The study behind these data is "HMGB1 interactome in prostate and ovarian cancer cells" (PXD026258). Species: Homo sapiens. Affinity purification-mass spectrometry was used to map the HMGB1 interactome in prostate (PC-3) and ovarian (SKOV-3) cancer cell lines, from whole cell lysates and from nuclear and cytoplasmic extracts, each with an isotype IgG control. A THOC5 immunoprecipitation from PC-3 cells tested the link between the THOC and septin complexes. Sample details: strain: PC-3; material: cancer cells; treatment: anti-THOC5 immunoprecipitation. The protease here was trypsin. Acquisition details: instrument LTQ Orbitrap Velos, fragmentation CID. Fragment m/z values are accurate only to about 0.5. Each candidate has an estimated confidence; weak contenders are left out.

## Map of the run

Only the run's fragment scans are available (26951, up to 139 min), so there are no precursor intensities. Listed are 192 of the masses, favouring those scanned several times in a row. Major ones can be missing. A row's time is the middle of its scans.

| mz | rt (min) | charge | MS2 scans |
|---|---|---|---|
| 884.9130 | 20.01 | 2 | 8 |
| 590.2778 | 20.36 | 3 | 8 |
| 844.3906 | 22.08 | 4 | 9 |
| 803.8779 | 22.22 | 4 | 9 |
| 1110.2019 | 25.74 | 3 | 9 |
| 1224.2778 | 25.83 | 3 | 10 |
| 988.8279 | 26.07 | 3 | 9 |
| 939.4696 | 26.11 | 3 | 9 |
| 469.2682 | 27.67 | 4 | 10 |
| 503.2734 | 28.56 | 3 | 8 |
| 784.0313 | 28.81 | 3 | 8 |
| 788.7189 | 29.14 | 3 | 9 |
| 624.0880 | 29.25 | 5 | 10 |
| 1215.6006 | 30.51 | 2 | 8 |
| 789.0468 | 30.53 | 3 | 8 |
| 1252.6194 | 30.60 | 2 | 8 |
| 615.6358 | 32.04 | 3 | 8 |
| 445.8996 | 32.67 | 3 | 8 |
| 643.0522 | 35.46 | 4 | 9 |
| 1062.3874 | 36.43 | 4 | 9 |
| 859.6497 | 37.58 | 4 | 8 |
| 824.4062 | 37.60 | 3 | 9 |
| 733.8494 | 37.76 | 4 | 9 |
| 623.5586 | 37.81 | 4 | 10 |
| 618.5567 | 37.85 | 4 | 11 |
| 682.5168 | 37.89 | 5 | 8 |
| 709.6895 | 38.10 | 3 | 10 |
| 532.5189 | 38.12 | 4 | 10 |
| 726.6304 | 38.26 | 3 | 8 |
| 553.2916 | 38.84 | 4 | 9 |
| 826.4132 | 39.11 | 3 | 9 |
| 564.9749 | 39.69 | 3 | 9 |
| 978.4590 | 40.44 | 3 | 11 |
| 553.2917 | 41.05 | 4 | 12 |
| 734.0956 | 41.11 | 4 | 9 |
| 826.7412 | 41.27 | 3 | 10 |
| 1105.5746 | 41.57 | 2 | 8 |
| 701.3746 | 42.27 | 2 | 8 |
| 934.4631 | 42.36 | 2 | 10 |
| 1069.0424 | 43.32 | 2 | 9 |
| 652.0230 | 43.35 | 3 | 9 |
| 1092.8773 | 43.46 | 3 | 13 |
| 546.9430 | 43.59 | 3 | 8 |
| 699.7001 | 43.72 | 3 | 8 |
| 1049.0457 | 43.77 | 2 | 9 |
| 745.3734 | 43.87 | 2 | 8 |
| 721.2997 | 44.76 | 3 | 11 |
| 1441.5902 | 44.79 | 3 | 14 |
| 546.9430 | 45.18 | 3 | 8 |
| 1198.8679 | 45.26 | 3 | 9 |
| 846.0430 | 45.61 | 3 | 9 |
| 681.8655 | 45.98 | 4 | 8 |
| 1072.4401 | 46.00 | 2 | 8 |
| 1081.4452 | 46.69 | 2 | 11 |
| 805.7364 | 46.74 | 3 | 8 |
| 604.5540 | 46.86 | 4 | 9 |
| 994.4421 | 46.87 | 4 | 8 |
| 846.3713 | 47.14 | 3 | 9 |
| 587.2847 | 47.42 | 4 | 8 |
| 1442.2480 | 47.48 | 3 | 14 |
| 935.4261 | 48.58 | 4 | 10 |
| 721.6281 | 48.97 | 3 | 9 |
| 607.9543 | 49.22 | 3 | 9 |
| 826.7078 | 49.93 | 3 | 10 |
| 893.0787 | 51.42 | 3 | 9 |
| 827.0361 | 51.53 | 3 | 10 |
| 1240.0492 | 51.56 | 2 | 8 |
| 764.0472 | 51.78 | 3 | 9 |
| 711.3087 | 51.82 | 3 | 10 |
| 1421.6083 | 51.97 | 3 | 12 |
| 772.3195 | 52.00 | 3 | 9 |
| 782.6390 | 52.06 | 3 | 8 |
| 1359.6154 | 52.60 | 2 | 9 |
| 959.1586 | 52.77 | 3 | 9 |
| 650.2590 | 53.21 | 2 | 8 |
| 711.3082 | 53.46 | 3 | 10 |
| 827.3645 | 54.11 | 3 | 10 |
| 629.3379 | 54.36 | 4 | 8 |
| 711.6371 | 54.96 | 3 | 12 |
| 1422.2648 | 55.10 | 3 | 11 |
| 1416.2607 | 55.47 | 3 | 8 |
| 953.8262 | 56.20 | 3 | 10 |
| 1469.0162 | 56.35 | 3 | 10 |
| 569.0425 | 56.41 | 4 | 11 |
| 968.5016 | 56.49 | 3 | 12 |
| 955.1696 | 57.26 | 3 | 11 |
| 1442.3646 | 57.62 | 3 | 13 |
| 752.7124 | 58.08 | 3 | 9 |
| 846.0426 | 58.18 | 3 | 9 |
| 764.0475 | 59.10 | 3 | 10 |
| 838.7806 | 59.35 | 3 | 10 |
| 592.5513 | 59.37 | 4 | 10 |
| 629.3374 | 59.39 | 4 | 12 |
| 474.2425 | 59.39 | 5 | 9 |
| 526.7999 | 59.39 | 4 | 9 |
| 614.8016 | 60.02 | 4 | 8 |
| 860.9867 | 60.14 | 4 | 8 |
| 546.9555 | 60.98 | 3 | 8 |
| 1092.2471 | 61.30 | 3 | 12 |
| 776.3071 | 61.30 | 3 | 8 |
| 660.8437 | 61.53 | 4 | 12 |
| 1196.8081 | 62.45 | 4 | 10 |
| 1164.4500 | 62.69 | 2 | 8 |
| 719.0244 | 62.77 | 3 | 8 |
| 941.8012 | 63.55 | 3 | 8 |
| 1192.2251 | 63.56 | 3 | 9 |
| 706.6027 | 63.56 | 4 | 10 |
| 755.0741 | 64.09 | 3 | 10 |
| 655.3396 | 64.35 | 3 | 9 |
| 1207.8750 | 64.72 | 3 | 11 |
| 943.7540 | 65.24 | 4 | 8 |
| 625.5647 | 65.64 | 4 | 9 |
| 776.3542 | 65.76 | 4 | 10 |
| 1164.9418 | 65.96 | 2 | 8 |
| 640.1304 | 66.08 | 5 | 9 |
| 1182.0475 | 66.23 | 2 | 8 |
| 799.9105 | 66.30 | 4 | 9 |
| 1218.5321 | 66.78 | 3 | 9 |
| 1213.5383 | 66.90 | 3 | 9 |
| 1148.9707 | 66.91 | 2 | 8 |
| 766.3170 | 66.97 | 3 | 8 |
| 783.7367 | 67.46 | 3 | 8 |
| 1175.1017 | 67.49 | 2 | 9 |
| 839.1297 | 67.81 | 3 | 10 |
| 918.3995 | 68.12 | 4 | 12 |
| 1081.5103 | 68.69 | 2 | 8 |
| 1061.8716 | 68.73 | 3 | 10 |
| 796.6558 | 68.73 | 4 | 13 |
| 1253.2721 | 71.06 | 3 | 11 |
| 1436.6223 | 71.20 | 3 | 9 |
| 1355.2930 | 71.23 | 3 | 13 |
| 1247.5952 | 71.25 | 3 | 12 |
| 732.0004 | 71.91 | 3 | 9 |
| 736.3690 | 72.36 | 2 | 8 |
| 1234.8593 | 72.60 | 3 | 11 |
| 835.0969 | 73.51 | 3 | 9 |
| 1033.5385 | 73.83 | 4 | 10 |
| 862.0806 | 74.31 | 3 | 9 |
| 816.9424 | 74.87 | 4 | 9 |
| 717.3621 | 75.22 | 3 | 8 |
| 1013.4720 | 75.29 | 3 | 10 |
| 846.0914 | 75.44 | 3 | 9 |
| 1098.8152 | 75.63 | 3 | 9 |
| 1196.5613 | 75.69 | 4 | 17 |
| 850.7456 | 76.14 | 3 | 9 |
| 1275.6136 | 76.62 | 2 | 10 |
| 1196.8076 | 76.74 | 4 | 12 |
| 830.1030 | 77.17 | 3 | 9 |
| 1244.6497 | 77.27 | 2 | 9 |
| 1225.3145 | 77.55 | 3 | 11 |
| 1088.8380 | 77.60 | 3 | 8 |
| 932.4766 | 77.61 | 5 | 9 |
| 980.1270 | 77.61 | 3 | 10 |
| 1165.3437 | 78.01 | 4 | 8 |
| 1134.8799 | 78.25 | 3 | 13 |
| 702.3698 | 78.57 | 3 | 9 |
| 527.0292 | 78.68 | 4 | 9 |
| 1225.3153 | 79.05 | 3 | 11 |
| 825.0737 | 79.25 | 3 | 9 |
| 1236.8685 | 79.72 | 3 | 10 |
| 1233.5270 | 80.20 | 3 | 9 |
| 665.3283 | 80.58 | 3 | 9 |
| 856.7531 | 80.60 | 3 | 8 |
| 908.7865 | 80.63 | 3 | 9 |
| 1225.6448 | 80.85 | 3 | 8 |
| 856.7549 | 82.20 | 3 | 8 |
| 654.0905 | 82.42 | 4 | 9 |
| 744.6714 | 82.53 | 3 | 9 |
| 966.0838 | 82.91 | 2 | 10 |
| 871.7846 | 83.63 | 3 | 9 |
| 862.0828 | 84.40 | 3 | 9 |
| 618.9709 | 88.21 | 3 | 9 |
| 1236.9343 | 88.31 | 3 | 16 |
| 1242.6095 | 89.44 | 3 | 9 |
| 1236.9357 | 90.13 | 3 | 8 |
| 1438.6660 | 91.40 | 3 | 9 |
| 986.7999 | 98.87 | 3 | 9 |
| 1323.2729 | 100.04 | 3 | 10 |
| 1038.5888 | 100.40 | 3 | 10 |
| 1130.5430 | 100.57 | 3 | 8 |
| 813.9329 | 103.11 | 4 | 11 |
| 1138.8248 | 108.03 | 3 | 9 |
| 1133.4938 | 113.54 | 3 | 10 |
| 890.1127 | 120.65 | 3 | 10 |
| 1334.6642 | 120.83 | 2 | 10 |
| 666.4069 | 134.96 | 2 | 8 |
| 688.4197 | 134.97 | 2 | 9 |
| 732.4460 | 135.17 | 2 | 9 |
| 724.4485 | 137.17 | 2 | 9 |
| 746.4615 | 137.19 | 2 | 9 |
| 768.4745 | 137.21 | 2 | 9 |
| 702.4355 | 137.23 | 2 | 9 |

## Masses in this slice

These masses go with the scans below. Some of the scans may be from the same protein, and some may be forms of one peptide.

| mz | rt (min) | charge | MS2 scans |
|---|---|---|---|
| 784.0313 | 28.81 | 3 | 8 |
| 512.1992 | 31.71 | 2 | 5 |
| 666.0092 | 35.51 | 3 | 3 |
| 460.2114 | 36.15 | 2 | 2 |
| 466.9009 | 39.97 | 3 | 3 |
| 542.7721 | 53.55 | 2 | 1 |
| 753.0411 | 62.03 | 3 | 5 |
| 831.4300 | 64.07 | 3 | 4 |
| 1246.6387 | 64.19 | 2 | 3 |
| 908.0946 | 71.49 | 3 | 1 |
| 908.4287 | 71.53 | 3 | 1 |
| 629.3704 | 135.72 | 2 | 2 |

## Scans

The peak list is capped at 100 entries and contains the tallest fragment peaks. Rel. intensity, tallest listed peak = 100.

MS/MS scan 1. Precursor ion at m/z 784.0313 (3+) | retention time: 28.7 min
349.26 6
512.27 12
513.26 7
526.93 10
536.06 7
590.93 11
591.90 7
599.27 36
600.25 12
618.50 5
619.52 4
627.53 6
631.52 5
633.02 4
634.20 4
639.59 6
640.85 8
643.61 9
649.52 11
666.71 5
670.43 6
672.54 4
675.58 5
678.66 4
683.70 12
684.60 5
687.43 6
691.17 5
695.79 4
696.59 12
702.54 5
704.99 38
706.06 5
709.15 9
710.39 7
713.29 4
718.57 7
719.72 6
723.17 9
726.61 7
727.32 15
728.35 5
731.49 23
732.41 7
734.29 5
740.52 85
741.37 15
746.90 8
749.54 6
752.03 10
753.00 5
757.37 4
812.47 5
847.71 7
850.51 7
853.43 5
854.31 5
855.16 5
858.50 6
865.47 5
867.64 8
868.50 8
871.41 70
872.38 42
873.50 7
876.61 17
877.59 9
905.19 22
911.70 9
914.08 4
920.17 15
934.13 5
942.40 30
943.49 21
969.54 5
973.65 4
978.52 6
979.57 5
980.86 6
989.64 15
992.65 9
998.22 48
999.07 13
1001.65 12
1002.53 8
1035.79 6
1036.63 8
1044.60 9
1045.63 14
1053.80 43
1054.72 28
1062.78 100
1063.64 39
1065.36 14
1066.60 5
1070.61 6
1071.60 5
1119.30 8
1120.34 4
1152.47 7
Labelled peaks:
349.26,y(3)
512.27,y(4)
590.93,y(11)-H2O^2+
599.27,y(5)
600.25,y(5) isotope
643.61,y(12)^2+
704.99,b(13)^2+
727.32,y(6)
731.49,b(14)-H2O^2+
740.52,b(14)^2+
854.31,y(8)-NH3
865.47,b(8)
867.64,b(17)-H2O^2+
871.41,y(8)
872.38,y(8) isotope
876.61,b(17)^2+
905.19,y(17)^2+
920.17,b(18)^2+
942.40,y(9)
943.49,y(9) isotope
969.54,y(18)^2+
978.52,b(9)
992.65,b(19)-H2O^2+
998.22,y(19)^2+
1001.65,b(19)^2+
1062.78,y(20)^2+
1119.30,y(21)^2+
1152.47,b(11)
Proposed peptide: LLEGEDAHLSSQQASGQSYSSR
Match probability: 0.99
Source protein: Keratin, type I cytoskeletal 16 (KRT16, P08779) (or a close relative), a common contaminant

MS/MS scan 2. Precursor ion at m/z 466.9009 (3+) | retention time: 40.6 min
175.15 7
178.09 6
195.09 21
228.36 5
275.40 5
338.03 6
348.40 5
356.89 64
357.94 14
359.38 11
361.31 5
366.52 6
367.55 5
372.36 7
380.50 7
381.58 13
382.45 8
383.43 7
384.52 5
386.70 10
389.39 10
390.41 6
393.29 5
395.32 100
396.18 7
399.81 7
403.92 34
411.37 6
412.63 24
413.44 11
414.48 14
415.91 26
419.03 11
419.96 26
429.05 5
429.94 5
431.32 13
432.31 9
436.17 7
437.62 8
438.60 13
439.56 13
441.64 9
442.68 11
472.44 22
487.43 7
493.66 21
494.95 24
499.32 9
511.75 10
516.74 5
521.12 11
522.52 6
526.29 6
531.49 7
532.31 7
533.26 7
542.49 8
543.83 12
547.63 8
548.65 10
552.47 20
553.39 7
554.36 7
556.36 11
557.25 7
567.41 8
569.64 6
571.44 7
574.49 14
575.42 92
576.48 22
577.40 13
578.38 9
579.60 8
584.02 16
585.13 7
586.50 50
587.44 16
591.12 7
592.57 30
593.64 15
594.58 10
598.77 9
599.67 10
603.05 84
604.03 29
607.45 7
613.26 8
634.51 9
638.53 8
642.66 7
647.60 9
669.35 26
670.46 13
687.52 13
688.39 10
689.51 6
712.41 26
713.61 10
Labelled peaks:
175.15,y(1)
195.09,b(2)
356.89,y(6)^2+
359.38,y(3)
403.92,b(7)-H2O^2+
411.37,b(4)
472.44,y(4)
494.95,y(8)^2+
521.12,b(9)^2+
552.47,y(9)^2+
556.36,b(10)^2+ or b(5)-H2O
575.42,y(5)
576.48,y(5) isotope
603.05,y(10)^2+
687.52,b(6)
712.41,y(6)
Proposed peptide: GHTDYIHCLALR
Match probability: 0.90
Source protein: THO complex subunit 6 (THOC6, Q86W42)

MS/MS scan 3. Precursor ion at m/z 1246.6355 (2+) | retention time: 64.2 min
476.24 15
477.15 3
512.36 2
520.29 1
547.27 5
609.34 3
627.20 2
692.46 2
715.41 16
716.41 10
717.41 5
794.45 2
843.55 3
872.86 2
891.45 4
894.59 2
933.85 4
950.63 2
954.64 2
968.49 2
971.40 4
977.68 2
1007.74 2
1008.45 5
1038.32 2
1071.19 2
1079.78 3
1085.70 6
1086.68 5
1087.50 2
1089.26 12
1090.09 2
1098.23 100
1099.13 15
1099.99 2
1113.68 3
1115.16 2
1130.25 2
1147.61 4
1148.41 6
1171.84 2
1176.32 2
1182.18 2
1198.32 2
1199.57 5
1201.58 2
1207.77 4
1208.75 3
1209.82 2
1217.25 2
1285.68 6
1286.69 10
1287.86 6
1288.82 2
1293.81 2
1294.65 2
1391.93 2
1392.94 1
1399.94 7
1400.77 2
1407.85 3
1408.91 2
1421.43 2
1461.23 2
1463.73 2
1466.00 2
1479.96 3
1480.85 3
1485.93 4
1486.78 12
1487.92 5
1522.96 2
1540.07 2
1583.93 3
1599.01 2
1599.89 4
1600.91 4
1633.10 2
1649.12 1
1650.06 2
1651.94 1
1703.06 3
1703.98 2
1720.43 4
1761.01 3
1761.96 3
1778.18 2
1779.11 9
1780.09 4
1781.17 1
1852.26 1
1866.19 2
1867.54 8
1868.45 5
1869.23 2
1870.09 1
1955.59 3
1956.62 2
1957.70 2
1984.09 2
Labelled peaks:
476.24,y(4)
477.15,y(4) isotope
547.27,y(5)
609.34,b(7)-H2O
715.41,y(7)
843.55,y(8)
971.40,y(9)
1085.70,y(10)
1086.68,y(10) isotope
1207.77,b(13)
1208.75,b(13) isotope
1285.68,y(12)
1407.85,b(15)
1408.91,b(15) isotope
1485.93,y(14)
1599.01,y(15)
1761.01,b(18)-NH3
1761.96,b(18)-NH3 isotope
Proposed peptide: AQVPGSSPGLLSLSLNQQPAAPECK
Match probability: 0.90
Source protein: THO complex subunit 6 (THOC6, Q86W42)

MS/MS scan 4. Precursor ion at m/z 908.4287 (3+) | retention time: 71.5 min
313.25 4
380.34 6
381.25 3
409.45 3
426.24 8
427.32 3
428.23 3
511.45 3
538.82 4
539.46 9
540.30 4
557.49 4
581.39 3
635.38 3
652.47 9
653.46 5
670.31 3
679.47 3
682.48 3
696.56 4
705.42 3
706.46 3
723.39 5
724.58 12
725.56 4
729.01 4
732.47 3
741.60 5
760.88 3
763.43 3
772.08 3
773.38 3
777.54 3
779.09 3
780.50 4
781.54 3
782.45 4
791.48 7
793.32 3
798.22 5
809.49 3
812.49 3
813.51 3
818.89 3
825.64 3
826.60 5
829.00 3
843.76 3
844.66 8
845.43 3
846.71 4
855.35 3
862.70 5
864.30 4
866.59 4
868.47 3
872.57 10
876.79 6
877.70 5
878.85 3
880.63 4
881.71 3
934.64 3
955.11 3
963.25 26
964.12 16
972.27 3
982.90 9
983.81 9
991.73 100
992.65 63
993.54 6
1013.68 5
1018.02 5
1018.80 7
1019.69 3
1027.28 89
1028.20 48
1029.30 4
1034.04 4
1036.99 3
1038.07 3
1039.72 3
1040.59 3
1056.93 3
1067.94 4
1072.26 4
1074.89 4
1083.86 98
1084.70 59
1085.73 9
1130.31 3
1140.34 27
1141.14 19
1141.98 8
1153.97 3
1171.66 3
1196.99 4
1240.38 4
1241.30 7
Labelled peaks:
539.46,b(5)-H2O
581.39,y(5)
652.47,b(6)-H2O
670.31,b(6)
682.48,y(6)
724.58,b(7)-NH3
725.56,b(7)-NH3 isotope
963.25,y(17)^2+
982.90,y(18)-NH3^2+ or y(18)-H2O^2+
991.73,y(18)^2+
1027.28,y(19)^2+
1083.86,y(20)^2+
1140.34,y(21)^2+
Proposed peptide: ENSLILAGGDCQLHTMDLETGTFTR picked at isotope +1
Match probability: 0.85
Source protein: THO complex subunit 6 (THOC6, Q86W42)

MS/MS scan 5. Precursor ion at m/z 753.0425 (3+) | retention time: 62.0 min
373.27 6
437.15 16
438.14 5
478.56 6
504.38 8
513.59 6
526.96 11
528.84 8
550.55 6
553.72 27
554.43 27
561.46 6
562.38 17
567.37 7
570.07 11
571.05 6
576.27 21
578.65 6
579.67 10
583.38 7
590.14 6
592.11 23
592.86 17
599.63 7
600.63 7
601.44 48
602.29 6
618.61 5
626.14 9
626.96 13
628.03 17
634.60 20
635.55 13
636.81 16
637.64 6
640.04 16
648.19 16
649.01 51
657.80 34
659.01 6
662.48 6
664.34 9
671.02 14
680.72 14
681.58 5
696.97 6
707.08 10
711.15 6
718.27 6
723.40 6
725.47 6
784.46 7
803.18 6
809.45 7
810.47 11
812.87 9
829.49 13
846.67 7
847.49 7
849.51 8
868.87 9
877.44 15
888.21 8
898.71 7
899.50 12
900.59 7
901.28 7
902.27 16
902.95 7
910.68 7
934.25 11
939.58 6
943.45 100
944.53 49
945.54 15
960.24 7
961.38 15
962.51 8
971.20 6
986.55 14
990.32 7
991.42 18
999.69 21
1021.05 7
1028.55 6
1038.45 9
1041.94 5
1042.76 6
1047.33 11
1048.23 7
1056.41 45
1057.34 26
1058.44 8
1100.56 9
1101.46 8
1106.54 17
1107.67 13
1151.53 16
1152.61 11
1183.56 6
Labelled peaks:
373.27,b(4)
601.44,b(10)^2+
649.01,b(11)-H2O^2+
657.80,b(11)^2+
943.45,y(8)
944.53,y(8) isotope
1056.41,y(9)
1057.34,y(9) isotope
Proposed peptide: EADGFYYRAQIKATPELER
Match probability: 0.90
Source protein: Uncharacterized protein C11orf16 (C11orf16, Q9NQ32)

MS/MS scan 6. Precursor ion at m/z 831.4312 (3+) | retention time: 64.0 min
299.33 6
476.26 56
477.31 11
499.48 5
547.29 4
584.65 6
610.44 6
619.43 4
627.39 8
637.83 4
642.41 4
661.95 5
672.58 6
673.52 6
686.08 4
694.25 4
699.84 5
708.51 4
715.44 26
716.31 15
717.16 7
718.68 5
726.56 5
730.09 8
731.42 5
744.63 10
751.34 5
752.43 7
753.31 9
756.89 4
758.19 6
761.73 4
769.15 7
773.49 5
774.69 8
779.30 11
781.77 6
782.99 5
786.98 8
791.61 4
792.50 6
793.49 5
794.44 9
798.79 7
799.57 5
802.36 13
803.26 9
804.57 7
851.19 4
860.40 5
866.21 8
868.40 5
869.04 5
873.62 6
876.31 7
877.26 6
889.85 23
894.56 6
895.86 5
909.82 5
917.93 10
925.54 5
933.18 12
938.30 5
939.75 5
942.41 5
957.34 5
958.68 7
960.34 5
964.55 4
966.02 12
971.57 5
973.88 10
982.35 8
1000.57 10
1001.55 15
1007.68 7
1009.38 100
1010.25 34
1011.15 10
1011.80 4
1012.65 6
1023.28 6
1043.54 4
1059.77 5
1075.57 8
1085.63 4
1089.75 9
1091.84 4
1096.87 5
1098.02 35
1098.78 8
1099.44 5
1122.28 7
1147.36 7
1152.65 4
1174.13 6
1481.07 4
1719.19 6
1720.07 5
The same neutral mass as scan 3, in a different charge state and at about the same time. Recurring here: that scan's y(4), y(5), y(7), y(9) and y(10).
Labelled peaks:
299.33,b(3)
476.26,y(4)
477.31,y(4) isotope
547.29,y(5)
627.39,b(7)
699.84,y(13)^2+
715.44,y(7)
716.31,y(7) isotope
753.31,a(9)
889.85,b(18)^2+
894.56,b(10)
971.57,y(9)
973.88,b(20)^2+
1007.68,b(11)
1009.38,b(21)^2+
1085.63,y(10)
1098.02,y(22)^2+
Proposed peptide: AQVPGSSPGLLSLSLNQQPAAPECK
Match probability: 0.90
Source protein: THO complex subunit 6 (THOC6, Q86W42)

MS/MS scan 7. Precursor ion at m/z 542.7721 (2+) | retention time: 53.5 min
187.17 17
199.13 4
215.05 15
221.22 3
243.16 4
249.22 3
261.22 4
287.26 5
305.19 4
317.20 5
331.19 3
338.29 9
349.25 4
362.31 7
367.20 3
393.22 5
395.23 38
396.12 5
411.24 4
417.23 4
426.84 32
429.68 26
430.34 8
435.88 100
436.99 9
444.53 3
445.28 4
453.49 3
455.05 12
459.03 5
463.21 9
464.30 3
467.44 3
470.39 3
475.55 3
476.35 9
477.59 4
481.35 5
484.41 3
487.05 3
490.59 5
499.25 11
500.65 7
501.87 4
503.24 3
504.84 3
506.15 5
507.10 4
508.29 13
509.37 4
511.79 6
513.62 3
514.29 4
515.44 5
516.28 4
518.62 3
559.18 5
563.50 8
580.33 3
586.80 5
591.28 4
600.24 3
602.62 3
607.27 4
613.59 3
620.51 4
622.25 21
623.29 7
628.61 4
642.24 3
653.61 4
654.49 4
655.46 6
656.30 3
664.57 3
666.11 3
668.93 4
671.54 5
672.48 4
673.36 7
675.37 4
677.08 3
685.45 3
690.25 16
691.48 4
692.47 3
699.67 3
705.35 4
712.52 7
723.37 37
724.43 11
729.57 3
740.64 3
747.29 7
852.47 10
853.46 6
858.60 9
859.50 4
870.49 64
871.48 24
Labelled peaks:
187.17,a(2)
215.05,b(2)
338.29,y(2)
395.23,y(3)
396.12,y(3) isotope
426.84,y(7)-H2O^2+
435.88,y(7)^2+
463.21,b(4)
464.30,b(4) isotope
476.35,y(8)-H2O^2+
508.29,y(4)
509.37,y(4) isotope
622.25,y(5)
623.29,y(5) isotope
673.36,b(6)-NH3
690.25,b(6)
705.35,y(6)-H2O
723.37,y(6)
724.43,y(6) isotope
747.29,b(7)
852.47,y(7)-H2O
870.49,y(7)
871.48,y(7) isotope
Proposed peptide: DVFTNLGYR
Match probability: 0.99
Source protein: THO complex subunit 6 (THOC6, Q86W42)

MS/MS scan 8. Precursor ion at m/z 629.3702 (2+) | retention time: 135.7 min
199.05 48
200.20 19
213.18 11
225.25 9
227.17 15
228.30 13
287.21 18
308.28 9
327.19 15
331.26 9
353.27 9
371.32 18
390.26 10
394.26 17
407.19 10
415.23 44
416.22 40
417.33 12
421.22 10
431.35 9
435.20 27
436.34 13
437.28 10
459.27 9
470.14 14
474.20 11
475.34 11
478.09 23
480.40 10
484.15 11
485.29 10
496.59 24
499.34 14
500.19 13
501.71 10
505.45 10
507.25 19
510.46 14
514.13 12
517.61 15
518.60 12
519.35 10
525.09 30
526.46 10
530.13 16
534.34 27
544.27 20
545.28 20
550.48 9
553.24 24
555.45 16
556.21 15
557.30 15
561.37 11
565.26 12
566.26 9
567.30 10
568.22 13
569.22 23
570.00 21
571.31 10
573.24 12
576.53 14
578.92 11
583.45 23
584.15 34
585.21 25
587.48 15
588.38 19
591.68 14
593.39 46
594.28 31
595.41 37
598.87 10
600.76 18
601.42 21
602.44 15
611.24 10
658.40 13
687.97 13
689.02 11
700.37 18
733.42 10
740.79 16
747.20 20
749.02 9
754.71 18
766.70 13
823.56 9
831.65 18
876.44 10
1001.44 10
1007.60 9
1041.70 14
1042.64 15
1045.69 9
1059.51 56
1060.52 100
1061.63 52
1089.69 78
Labelled peaks: nothing assigned
Proposed peptide: unidentified

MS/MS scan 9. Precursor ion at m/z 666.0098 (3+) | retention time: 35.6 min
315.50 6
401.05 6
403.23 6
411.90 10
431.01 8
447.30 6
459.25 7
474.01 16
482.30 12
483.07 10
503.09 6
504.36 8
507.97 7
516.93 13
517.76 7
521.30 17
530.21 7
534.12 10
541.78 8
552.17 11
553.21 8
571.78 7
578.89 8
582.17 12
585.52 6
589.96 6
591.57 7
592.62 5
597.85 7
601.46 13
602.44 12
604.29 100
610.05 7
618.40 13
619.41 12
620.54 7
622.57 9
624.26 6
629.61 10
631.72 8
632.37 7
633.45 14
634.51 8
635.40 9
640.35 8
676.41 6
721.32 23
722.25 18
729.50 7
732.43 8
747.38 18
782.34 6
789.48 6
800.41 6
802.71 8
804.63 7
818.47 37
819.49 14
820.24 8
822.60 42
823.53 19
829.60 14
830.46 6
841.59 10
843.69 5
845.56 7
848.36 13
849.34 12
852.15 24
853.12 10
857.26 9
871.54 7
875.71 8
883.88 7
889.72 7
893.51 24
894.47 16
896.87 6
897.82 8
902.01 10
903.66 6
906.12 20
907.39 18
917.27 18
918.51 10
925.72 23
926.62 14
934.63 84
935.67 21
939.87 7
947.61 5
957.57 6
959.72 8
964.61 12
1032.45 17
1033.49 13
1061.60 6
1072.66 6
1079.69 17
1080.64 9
Labelled peaks:
447.30,b(9)^2+
516.93,y(9)^2+
822.60,y(7)
823.53,y(7) isotope
893.51,b(9)
894.47,b(9) isotope
903.66,y(17)^2+
925.72,b(18)^2+
964.61,b(10)
1061.60,b(11)
Proposed peptide: SCSATMSKPAPLNTFLSIK
Match probability: 0.85
Source protein: Zinc finger protein 318 (ZNF318, Q5VUA4)

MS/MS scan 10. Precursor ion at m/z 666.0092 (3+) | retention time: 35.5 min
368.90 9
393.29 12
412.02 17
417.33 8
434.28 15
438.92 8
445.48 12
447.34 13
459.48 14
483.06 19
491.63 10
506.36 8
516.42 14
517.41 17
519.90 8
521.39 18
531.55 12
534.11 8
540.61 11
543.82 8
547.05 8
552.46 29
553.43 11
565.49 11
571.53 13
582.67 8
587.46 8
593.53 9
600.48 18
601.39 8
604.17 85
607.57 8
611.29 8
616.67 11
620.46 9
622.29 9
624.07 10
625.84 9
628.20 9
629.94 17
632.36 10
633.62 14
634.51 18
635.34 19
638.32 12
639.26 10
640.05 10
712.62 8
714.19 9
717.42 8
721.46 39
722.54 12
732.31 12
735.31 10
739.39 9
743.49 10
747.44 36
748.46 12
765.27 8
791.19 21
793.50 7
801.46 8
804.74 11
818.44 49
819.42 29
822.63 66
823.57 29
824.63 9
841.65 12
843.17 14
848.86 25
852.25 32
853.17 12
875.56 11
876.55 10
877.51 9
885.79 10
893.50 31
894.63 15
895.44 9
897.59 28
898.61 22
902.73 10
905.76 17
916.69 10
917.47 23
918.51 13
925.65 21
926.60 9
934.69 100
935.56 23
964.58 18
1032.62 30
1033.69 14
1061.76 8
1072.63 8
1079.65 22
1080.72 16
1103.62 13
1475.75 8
Same precursor as scan 9 and at about the same time. The peaks in common include that scan's b(9), b(9)^2+, b(10), b(18)^2+ and y(7).
Labelled peaks:
447.34,b(9)^2+
483.06,b(10)^2+
531.55,b(11)^2+
552.46,y(10)^2+
607.57,y(5)
765.27,y(14)-H2O^2+
822.63,y(7)
823.57,y(7) isotope
893.50,b(9)
894.63,b(9) isotope
925.65,b(18)^2+
964.58,b(10)
1032.62,y(9)
1033.69,y(9) isotope
1103.62,y(10)
Proposed peptide: SCSATMSKPAPLNTFLSIK
Match probability: 0.85
Source protein: Zinc finger protein 318 (ZNF318, Q5VUA4)

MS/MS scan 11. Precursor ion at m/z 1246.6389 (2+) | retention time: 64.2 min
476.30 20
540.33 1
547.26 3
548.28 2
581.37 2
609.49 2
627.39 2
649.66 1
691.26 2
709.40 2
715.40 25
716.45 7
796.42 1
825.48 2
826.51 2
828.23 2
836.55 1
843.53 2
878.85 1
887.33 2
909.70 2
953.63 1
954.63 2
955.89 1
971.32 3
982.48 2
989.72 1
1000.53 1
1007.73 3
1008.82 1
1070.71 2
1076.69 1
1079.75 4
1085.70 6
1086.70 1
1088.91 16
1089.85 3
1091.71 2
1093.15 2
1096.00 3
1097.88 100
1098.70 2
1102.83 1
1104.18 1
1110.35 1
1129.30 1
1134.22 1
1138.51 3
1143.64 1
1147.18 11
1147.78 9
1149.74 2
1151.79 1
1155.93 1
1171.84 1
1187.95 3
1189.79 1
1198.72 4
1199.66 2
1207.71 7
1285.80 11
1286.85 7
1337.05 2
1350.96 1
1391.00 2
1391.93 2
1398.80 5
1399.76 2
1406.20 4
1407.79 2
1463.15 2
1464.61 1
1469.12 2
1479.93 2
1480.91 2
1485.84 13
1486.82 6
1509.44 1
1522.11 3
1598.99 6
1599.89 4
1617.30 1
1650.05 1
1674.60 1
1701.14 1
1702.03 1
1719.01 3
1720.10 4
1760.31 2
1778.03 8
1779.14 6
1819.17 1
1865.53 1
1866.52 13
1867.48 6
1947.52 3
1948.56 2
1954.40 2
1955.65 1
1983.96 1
The same precursor as scan 3 and at about the same time. Recurring here: that scan's b(15), y(4), y(5), y(7), y(10), y(12), y(14) and y(15).
Labelled peaks:
476.30,y(4)
547.26,y(5)
627.39,b(7)
715.40,y(7)
716.45,y(7) isotope
1007.73,b(11)
1008.82,b(11) isotope
1085.70,y(10)
1086.70,y(10) isotope
1088.91,y(22)-H2O^2+
1097.88,y(22)^2+
1147.18,y(23)^2+
1198.72,y(11)
1199.66,y(11) isotope
1207.71,b(13)
1285.80,y(12)
1286.85,y(12) isotope
1398.80,y(13)
1399.76,y(13) isotope
1407.79,b(15)
1485.84,y(14)
1486.82,y(14) isotope
1522.11,b(16)
1598.99,y(15)
1599.89,y(15) isotope
1778.03,b(18)
1779.14,b(18) isotope
Proposed peptide: AQVPGSSPGLLSLSLNQQPAAPECK
Match probability: 0.90
Source protein: THO complex subunit 6 (THOC6, Q86W42)

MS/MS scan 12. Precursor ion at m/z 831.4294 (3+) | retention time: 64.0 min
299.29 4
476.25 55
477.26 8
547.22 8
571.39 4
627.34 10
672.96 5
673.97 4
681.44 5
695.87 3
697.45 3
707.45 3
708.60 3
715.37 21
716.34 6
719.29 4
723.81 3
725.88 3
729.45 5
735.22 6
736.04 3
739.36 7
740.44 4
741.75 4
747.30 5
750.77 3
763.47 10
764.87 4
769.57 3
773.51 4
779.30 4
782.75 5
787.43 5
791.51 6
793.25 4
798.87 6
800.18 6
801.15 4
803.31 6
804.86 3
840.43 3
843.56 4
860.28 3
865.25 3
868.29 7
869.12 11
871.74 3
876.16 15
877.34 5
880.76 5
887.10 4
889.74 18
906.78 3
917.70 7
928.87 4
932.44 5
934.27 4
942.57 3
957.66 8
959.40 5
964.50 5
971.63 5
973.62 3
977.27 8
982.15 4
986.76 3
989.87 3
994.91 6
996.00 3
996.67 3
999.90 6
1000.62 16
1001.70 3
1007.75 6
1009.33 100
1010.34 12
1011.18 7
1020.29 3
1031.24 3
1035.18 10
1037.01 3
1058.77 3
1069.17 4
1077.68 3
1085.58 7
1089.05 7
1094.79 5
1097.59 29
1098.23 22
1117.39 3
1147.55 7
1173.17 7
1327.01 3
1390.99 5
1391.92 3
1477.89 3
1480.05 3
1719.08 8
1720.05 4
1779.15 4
The same neutral mass as scan 11, in a different charge state and at about the same time. The peaks in common include that scan's b(7), y(4), y(5), y(7), y(10) and y(22)^2+.
Labelled peaks:
299.29,b(3)
476.25,y(4)
477.26,y(4) isotope
547.22,y(5)
627.34,b(7)
697.45,y(7)-H2O
715.37,y(7)
716.34,y(7) isotope
763.47,b(9)-H2O
843.56,y(8)
876.16,y(17)-H2O^2+
889.74,b(18)^2+
971.63,y(9)
977.27,y(19)^2+
1009.33,b(21)^2+
1085.58,y(10)
1097.59,y(22)^2+
Proposed peptide: AQVPGSSPGLLSLSLNQQPAAPECK
Match probability: 0.90
Source protein: THO complex subunit 6 (THOC6, Q86W42)

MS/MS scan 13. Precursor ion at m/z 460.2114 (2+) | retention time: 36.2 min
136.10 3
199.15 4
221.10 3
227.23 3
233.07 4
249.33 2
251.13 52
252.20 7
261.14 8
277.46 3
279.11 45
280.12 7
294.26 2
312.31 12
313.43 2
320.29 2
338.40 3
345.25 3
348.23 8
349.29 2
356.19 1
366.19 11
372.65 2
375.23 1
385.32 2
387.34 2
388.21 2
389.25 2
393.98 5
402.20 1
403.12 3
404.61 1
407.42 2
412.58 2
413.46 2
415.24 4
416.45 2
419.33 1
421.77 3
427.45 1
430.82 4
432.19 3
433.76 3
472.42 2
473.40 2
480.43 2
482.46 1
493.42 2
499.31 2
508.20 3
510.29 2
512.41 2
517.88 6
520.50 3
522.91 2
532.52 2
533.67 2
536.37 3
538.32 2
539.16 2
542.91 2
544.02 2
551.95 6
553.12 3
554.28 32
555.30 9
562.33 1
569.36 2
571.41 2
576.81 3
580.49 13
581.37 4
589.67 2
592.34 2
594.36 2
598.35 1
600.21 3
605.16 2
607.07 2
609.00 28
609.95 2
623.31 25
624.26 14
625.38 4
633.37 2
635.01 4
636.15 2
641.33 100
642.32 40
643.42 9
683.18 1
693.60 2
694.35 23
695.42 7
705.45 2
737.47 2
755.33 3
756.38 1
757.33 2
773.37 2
Labelled peaks:
136.10,immonium Y
251.13,a(2)
261.14,b(2)-H2O
279.11,b(2)
294.26,y(2)
312.31,y(5)-H2O^2+
348.23,b(3)-H2O
366.19,b(3)
554.28,y(4)
555.30,y(4) isotope
623.31,y(5)-H2O
624.26,y(5)-H2O isotope
641.33,y(5)
642.32,y(5) isotope
755.33,b(6)-H2O
756.38,b(6)-H2O isotope
773.37,b(6)
Proposed peptide: DYSPYFK
Match probability: 0.65
Source protein: Keratin, type I cytoskeletal 16 (KRT16, P08779) (or a close relative), a common contaminant, if the peptide is right

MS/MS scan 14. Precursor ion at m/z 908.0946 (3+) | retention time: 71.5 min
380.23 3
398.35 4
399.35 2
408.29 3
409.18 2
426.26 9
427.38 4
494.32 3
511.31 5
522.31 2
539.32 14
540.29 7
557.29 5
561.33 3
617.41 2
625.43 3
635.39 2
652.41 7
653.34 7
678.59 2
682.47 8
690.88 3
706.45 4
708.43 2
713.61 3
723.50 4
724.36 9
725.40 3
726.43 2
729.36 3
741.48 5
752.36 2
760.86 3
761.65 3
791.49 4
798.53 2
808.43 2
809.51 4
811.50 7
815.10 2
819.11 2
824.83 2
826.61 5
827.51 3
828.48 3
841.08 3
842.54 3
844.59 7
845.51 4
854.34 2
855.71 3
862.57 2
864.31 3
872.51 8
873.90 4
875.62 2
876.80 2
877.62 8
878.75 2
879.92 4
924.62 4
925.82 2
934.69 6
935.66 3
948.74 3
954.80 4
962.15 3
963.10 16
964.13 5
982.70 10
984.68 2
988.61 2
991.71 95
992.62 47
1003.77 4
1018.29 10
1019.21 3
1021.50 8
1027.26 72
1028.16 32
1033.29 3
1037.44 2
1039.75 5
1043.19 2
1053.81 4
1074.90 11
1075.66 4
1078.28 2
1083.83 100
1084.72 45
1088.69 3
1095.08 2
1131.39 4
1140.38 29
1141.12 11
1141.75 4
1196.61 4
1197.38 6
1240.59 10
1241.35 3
Labelled peaks:
426.26,b(4)-H2O
427.38,b(4)-H2O isotope
539.32,b(5)-H2O
557.29,b(5)
682.47,y(6)
724.36,b(7)-NH3
725.40,b(7)-NH3 isotope
741.48,b(7)
798.53,b(8)
811.50,y(7)
924.62,y(8)
963.10,y(17)^2+
982.70,y(18)-H2O^2+
991.71,y(18)^2+
1018.29,y(19)-H2O^2+ or y(19)-NH3^2+
1027.26,y(19)^2+
1074.90,y(20)-H2O^2+ or y(20)-NH3^2+
1083.83,y(20)^2+
1140.38,y(21)^2+
1240.59,y(23)^2+
Proposed peptide: ENSLILAGGDCQLHTMDLETGTFTR
Match probability: 0.90
Source protein: THO complex subunit 6 (THOC6, Q86W42)

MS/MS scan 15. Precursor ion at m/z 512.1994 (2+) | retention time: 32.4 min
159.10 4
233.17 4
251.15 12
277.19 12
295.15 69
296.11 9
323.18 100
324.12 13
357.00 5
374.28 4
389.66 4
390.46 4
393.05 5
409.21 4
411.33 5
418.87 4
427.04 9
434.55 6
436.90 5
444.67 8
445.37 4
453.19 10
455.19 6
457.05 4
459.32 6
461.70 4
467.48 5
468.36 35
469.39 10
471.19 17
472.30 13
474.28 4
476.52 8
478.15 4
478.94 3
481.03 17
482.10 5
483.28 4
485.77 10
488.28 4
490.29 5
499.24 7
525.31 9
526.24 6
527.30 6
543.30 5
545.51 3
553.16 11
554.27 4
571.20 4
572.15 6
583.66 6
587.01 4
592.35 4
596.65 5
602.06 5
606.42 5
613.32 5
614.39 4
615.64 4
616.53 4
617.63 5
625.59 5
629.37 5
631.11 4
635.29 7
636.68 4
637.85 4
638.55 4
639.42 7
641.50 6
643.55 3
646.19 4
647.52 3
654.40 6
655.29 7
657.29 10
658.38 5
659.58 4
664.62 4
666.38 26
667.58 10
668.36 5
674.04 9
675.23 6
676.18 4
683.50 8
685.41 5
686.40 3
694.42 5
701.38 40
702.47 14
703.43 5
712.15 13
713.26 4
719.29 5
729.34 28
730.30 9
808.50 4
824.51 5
Labelled peaks: nothing assigned
Proposed peptide: unknown

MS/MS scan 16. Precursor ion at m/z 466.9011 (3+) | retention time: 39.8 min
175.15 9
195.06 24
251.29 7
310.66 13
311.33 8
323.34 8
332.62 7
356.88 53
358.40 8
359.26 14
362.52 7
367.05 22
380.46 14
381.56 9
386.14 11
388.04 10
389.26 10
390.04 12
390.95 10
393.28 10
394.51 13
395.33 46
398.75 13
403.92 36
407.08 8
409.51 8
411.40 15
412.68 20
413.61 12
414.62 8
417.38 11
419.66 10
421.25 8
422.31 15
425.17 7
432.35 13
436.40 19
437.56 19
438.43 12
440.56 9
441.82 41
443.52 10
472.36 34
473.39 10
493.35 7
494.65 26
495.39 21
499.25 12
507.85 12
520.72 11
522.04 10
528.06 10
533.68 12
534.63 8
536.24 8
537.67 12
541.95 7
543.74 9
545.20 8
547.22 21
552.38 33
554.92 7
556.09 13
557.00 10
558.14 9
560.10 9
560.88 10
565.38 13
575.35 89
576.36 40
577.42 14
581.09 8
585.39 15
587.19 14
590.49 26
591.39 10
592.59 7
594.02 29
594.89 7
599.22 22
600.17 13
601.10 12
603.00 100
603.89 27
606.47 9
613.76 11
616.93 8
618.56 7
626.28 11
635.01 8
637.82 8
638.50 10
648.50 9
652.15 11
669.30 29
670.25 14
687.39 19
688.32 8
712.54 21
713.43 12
Same precursor as scan 2. Recurring here: that scan's y(1), y(3), y(4), y(5), y(6), y(6)^2+, y(9)^2+ and y(10)^2+.
Labelled peaks:
175.15,y(1)
195.06,b(2)
356.88,y(6)^2+
359.26,y(3)
403.92,b(7)-H2O^2+
472.36,y(4)
473.39,y(4) isotope
520.72,b(9)^2+
552.38,y(9)^2+
575.35,y(5)
576.36,y(5) isotope
603.00,y(10)^2+
687.39,b(6)
688.32,b(6) isotope
712.54,y(6)
713.43,y(6) isotope
Proposed peptide: GHTDYIHCLALR
Match probability: 0.90
Source protein: THO complex subunit 6 (THOC6, Q86W42)

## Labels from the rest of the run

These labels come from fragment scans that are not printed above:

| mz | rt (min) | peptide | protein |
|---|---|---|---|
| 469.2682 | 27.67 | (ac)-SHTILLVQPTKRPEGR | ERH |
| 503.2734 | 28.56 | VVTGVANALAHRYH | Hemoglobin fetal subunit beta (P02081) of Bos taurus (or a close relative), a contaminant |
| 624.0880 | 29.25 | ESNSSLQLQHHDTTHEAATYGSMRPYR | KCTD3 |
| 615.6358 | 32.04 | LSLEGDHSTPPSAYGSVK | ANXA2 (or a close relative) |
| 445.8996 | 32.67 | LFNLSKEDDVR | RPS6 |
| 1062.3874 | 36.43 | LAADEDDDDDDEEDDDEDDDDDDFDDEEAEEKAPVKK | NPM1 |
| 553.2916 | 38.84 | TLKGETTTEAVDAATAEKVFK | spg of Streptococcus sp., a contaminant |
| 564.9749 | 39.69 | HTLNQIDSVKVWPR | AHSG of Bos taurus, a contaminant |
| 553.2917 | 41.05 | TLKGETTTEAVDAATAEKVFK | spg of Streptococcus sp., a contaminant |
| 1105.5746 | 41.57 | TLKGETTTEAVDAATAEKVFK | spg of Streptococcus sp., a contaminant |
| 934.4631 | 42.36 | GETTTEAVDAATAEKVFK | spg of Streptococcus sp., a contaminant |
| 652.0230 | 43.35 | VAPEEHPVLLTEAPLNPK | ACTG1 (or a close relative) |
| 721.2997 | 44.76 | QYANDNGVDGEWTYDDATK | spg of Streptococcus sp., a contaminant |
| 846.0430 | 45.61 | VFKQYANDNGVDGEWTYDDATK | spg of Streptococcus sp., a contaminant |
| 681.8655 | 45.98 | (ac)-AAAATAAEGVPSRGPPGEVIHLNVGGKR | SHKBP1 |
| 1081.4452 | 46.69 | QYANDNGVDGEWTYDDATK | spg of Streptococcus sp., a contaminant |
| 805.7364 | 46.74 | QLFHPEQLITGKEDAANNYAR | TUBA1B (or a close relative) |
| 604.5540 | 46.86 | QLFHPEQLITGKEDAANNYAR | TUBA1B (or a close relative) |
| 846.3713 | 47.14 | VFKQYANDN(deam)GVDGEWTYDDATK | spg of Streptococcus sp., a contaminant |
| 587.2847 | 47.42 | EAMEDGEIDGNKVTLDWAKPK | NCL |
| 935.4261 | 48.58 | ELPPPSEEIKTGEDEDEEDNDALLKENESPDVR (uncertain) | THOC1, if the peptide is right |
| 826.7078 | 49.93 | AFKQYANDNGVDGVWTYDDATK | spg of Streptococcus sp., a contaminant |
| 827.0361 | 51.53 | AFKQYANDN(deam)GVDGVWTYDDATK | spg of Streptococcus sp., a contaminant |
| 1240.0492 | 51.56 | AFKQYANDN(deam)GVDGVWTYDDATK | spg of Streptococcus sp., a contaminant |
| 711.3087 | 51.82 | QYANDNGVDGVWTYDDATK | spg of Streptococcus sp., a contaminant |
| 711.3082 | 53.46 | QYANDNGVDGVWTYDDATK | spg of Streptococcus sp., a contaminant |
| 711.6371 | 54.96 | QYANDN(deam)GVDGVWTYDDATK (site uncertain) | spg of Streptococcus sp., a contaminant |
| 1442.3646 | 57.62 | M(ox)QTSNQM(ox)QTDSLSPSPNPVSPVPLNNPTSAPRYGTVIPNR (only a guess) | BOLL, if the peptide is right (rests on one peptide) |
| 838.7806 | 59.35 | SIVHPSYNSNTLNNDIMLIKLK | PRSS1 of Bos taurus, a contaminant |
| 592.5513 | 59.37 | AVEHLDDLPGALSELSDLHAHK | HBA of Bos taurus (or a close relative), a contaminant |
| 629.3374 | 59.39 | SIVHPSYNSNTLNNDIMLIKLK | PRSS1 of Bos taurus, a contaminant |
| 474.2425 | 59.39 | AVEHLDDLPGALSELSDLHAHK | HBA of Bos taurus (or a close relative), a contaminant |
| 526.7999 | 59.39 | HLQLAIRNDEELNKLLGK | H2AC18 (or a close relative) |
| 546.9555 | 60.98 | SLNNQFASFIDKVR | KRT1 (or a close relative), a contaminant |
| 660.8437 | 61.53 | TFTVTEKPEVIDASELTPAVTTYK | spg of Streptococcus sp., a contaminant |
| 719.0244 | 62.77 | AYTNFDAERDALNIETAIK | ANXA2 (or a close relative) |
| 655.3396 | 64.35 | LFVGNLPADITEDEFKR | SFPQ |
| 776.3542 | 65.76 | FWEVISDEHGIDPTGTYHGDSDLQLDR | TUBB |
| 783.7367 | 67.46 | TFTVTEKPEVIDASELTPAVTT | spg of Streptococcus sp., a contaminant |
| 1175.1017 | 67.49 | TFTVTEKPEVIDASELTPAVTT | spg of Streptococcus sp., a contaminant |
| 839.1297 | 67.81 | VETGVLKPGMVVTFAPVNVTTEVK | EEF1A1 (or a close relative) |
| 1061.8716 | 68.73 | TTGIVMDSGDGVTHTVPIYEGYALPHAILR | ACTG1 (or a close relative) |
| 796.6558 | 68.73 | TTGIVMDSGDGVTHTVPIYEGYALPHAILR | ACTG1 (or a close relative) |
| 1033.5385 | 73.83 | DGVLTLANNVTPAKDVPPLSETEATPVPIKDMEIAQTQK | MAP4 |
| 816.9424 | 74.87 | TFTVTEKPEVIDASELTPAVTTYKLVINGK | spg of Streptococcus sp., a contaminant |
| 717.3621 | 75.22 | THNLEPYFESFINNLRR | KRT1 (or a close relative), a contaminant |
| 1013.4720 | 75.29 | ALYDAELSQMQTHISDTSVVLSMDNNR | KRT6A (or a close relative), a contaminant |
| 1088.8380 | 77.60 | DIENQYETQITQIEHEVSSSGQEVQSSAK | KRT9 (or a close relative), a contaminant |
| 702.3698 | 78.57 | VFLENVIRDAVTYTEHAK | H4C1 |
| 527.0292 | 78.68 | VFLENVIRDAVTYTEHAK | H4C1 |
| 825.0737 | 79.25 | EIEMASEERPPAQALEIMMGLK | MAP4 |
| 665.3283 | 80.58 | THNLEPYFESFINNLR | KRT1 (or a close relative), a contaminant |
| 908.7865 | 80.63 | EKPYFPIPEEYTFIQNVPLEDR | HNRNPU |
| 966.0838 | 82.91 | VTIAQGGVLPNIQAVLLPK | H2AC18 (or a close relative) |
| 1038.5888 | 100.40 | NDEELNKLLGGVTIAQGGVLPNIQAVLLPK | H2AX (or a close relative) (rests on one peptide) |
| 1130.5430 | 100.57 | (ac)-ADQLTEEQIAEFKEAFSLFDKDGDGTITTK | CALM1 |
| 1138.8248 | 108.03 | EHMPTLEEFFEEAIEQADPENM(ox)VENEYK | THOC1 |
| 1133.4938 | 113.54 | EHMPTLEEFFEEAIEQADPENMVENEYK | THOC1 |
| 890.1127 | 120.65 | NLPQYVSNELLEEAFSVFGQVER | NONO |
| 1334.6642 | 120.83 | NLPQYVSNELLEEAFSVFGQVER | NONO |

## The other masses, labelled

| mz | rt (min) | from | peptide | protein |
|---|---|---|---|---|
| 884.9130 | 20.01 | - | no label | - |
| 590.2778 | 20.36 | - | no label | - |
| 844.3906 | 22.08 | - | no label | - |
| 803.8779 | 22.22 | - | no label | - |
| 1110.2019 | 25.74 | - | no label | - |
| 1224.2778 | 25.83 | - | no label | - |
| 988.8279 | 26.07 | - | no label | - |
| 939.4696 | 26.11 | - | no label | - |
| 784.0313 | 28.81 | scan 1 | LLEGEDAHLSSQQASGQSYSSR | KRT16 (or a close relative), a contaminant |
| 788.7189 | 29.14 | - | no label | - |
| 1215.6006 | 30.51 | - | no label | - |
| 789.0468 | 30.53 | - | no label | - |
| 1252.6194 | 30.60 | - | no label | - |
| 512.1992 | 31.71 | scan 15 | no label | - |
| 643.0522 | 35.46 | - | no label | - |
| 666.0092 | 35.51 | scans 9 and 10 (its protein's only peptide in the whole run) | SCSATMSKPAPLNTFLSIK | ZNF318 (rests on one peptide) |
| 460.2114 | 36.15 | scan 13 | DYSPYFK (uncertain) | KRT16 (or a close relative), a contaminant, if the peptide is right |
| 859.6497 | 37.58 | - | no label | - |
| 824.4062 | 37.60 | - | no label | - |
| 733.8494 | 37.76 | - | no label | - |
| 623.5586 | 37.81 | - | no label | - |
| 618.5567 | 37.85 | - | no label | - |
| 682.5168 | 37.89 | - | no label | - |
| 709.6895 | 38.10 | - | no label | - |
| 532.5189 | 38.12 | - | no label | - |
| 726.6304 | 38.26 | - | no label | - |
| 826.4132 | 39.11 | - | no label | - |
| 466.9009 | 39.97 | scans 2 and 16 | GHTDYIHCLALR | THOC6 |
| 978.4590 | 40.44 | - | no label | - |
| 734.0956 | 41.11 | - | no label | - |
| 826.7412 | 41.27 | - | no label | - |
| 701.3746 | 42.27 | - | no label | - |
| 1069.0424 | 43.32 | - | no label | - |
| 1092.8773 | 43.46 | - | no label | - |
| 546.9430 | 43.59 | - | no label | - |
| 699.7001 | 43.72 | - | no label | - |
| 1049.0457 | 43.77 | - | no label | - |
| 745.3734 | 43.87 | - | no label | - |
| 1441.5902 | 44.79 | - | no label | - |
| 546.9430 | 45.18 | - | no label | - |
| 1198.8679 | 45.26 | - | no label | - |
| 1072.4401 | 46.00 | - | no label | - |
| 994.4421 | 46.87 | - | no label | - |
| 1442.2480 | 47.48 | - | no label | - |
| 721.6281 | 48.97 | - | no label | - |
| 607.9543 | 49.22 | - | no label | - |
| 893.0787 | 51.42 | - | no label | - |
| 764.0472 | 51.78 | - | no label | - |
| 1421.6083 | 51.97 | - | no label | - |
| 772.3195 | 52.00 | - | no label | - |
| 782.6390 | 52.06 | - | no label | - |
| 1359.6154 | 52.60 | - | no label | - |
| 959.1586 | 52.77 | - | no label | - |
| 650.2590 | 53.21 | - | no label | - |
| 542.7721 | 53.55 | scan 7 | DVFTNLGYR | THOC6 |
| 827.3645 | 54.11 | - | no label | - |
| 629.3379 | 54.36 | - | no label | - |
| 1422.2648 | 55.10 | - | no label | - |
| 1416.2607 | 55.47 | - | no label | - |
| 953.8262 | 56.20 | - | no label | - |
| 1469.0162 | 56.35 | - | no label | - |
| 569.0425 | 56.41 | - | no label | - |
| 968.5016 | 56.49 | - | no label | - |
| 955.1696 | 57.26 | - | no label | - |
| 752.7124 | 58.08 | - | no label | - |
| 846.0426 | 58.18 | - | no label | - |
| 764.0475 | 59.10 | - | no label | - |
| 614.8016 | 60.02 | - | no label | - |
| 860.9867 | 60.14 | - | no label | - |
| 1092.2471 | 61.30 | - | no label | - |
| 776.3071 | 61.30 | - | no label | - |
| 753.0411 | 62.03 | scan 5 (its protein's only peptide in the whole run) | EADGFYYRAQIKATPELER | C11orf16 (rests on one peptide) |
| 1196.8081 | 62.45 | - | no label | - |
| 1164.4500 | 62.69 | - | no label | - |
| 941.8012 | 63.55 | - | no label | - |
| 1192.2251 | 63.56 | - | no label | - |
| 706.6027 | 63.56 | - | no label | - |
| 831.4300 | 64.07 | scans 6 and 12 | AQVPGSSPGLLSLSLNQQPAAPECK | THOC6 |
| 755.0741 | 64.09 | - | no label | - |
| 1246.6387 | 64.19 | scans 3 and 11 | AQVPGSSPGLLSLSLNQQPAAPECK | THOC6 |
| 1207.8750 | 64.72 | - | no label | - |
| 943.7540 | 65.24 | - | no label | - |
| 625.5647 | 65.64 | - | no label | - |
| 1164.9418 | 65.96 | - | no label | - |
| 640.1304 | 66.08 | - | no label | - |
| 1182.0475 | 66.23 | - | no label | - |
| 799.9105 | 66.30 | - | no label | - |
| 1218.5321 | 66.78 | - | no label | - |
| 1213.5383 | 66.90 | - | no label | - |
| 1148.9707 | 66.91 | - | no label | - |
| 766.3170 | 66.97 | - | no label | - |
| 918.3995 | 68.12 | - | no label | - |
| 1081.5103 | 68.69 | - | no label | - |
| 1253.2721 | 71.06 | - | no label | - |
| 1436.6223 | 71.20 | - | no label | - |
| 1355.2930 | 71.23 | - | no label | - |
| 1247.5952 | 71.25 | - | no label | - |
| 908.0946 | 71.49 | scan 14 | ENSLILAGGDCQLHTMDLETGTFTR | THOC6 |
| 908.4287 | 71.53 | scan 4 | ENSLILAGGDCQLHTMDLETGTFTR picked at isotope +1 | THOC6 |
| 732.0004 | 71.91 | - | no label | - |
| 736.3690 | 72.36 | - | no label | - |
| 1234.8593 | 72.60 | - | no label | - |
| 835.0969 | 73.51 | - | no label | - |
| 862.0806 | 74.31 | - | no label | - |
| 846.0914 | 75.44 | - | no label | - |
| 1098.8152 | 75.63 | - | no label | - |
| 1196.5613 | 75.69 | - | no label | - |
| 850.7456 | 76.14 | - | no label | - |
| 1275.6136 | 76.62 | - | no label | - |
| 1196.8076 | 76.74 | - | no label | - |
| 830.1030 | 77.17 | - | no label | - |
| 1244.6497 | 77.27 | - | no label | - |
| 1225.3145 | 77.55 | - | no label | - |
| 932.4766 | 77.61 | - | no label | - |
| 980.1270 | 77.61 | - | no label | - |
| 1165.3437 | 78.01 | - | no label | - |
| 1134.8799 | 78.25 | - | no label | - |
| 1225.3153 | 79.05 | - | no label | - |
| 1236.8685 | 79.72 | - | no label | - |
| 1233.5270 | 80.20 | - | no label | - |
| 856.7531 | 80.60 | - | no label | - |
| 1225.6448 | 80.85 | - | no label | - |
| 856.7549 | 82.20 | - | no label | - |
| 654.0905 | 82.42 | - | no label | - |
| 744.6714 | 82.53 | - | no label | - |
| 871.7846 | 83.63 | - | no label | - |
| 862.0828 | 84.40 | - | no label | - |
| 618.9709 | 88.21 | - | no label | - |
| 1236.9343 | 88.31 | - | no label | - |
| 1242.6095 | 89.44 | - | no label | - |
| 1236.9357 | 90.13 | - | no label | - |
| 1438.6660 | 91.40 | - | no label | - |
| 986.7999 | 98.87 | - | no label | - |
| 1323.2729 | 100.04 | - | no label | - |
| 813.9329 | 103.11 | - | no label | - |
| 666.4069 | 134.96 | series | likely an ethoxylated polymer, in a series 44.026 Da apart in neutral mass | - |
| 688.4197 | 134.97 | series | likely an ethoxylated polymer, in a series 44.026 Da apart in neutral mass | - |
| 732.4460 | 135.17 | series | likely an ethoxylated polymer, in a series 44.026 Da apart in neutral mass | - |
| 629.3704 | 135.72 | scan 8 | no label | - |
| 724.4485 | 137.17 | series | likely an ethoxylated polymer, in a series 44.026 Da apart in neutral mass | - |
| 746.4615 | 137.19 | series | likely an ethoxylated polymer, in a series 44.026 Da apart in neutral mass | - |
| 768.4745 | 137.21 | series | likely an ethoxylated polymer, in a series 44.026 Da apart in neutral mass | - |
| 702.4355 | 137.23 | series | likely an ethoxylated polymer, in a series 44.026 Da apart in neutral mass | - |

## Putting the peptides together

- Scans 2, 3, 4, 6, 7, 11, 12, 14 and 16: 4 peptides of THO complex subunit 6 (THOC6, Q86W42). These scans cover residues 138-162, 166-177, 291-315 and 327-335 of its 341 residues.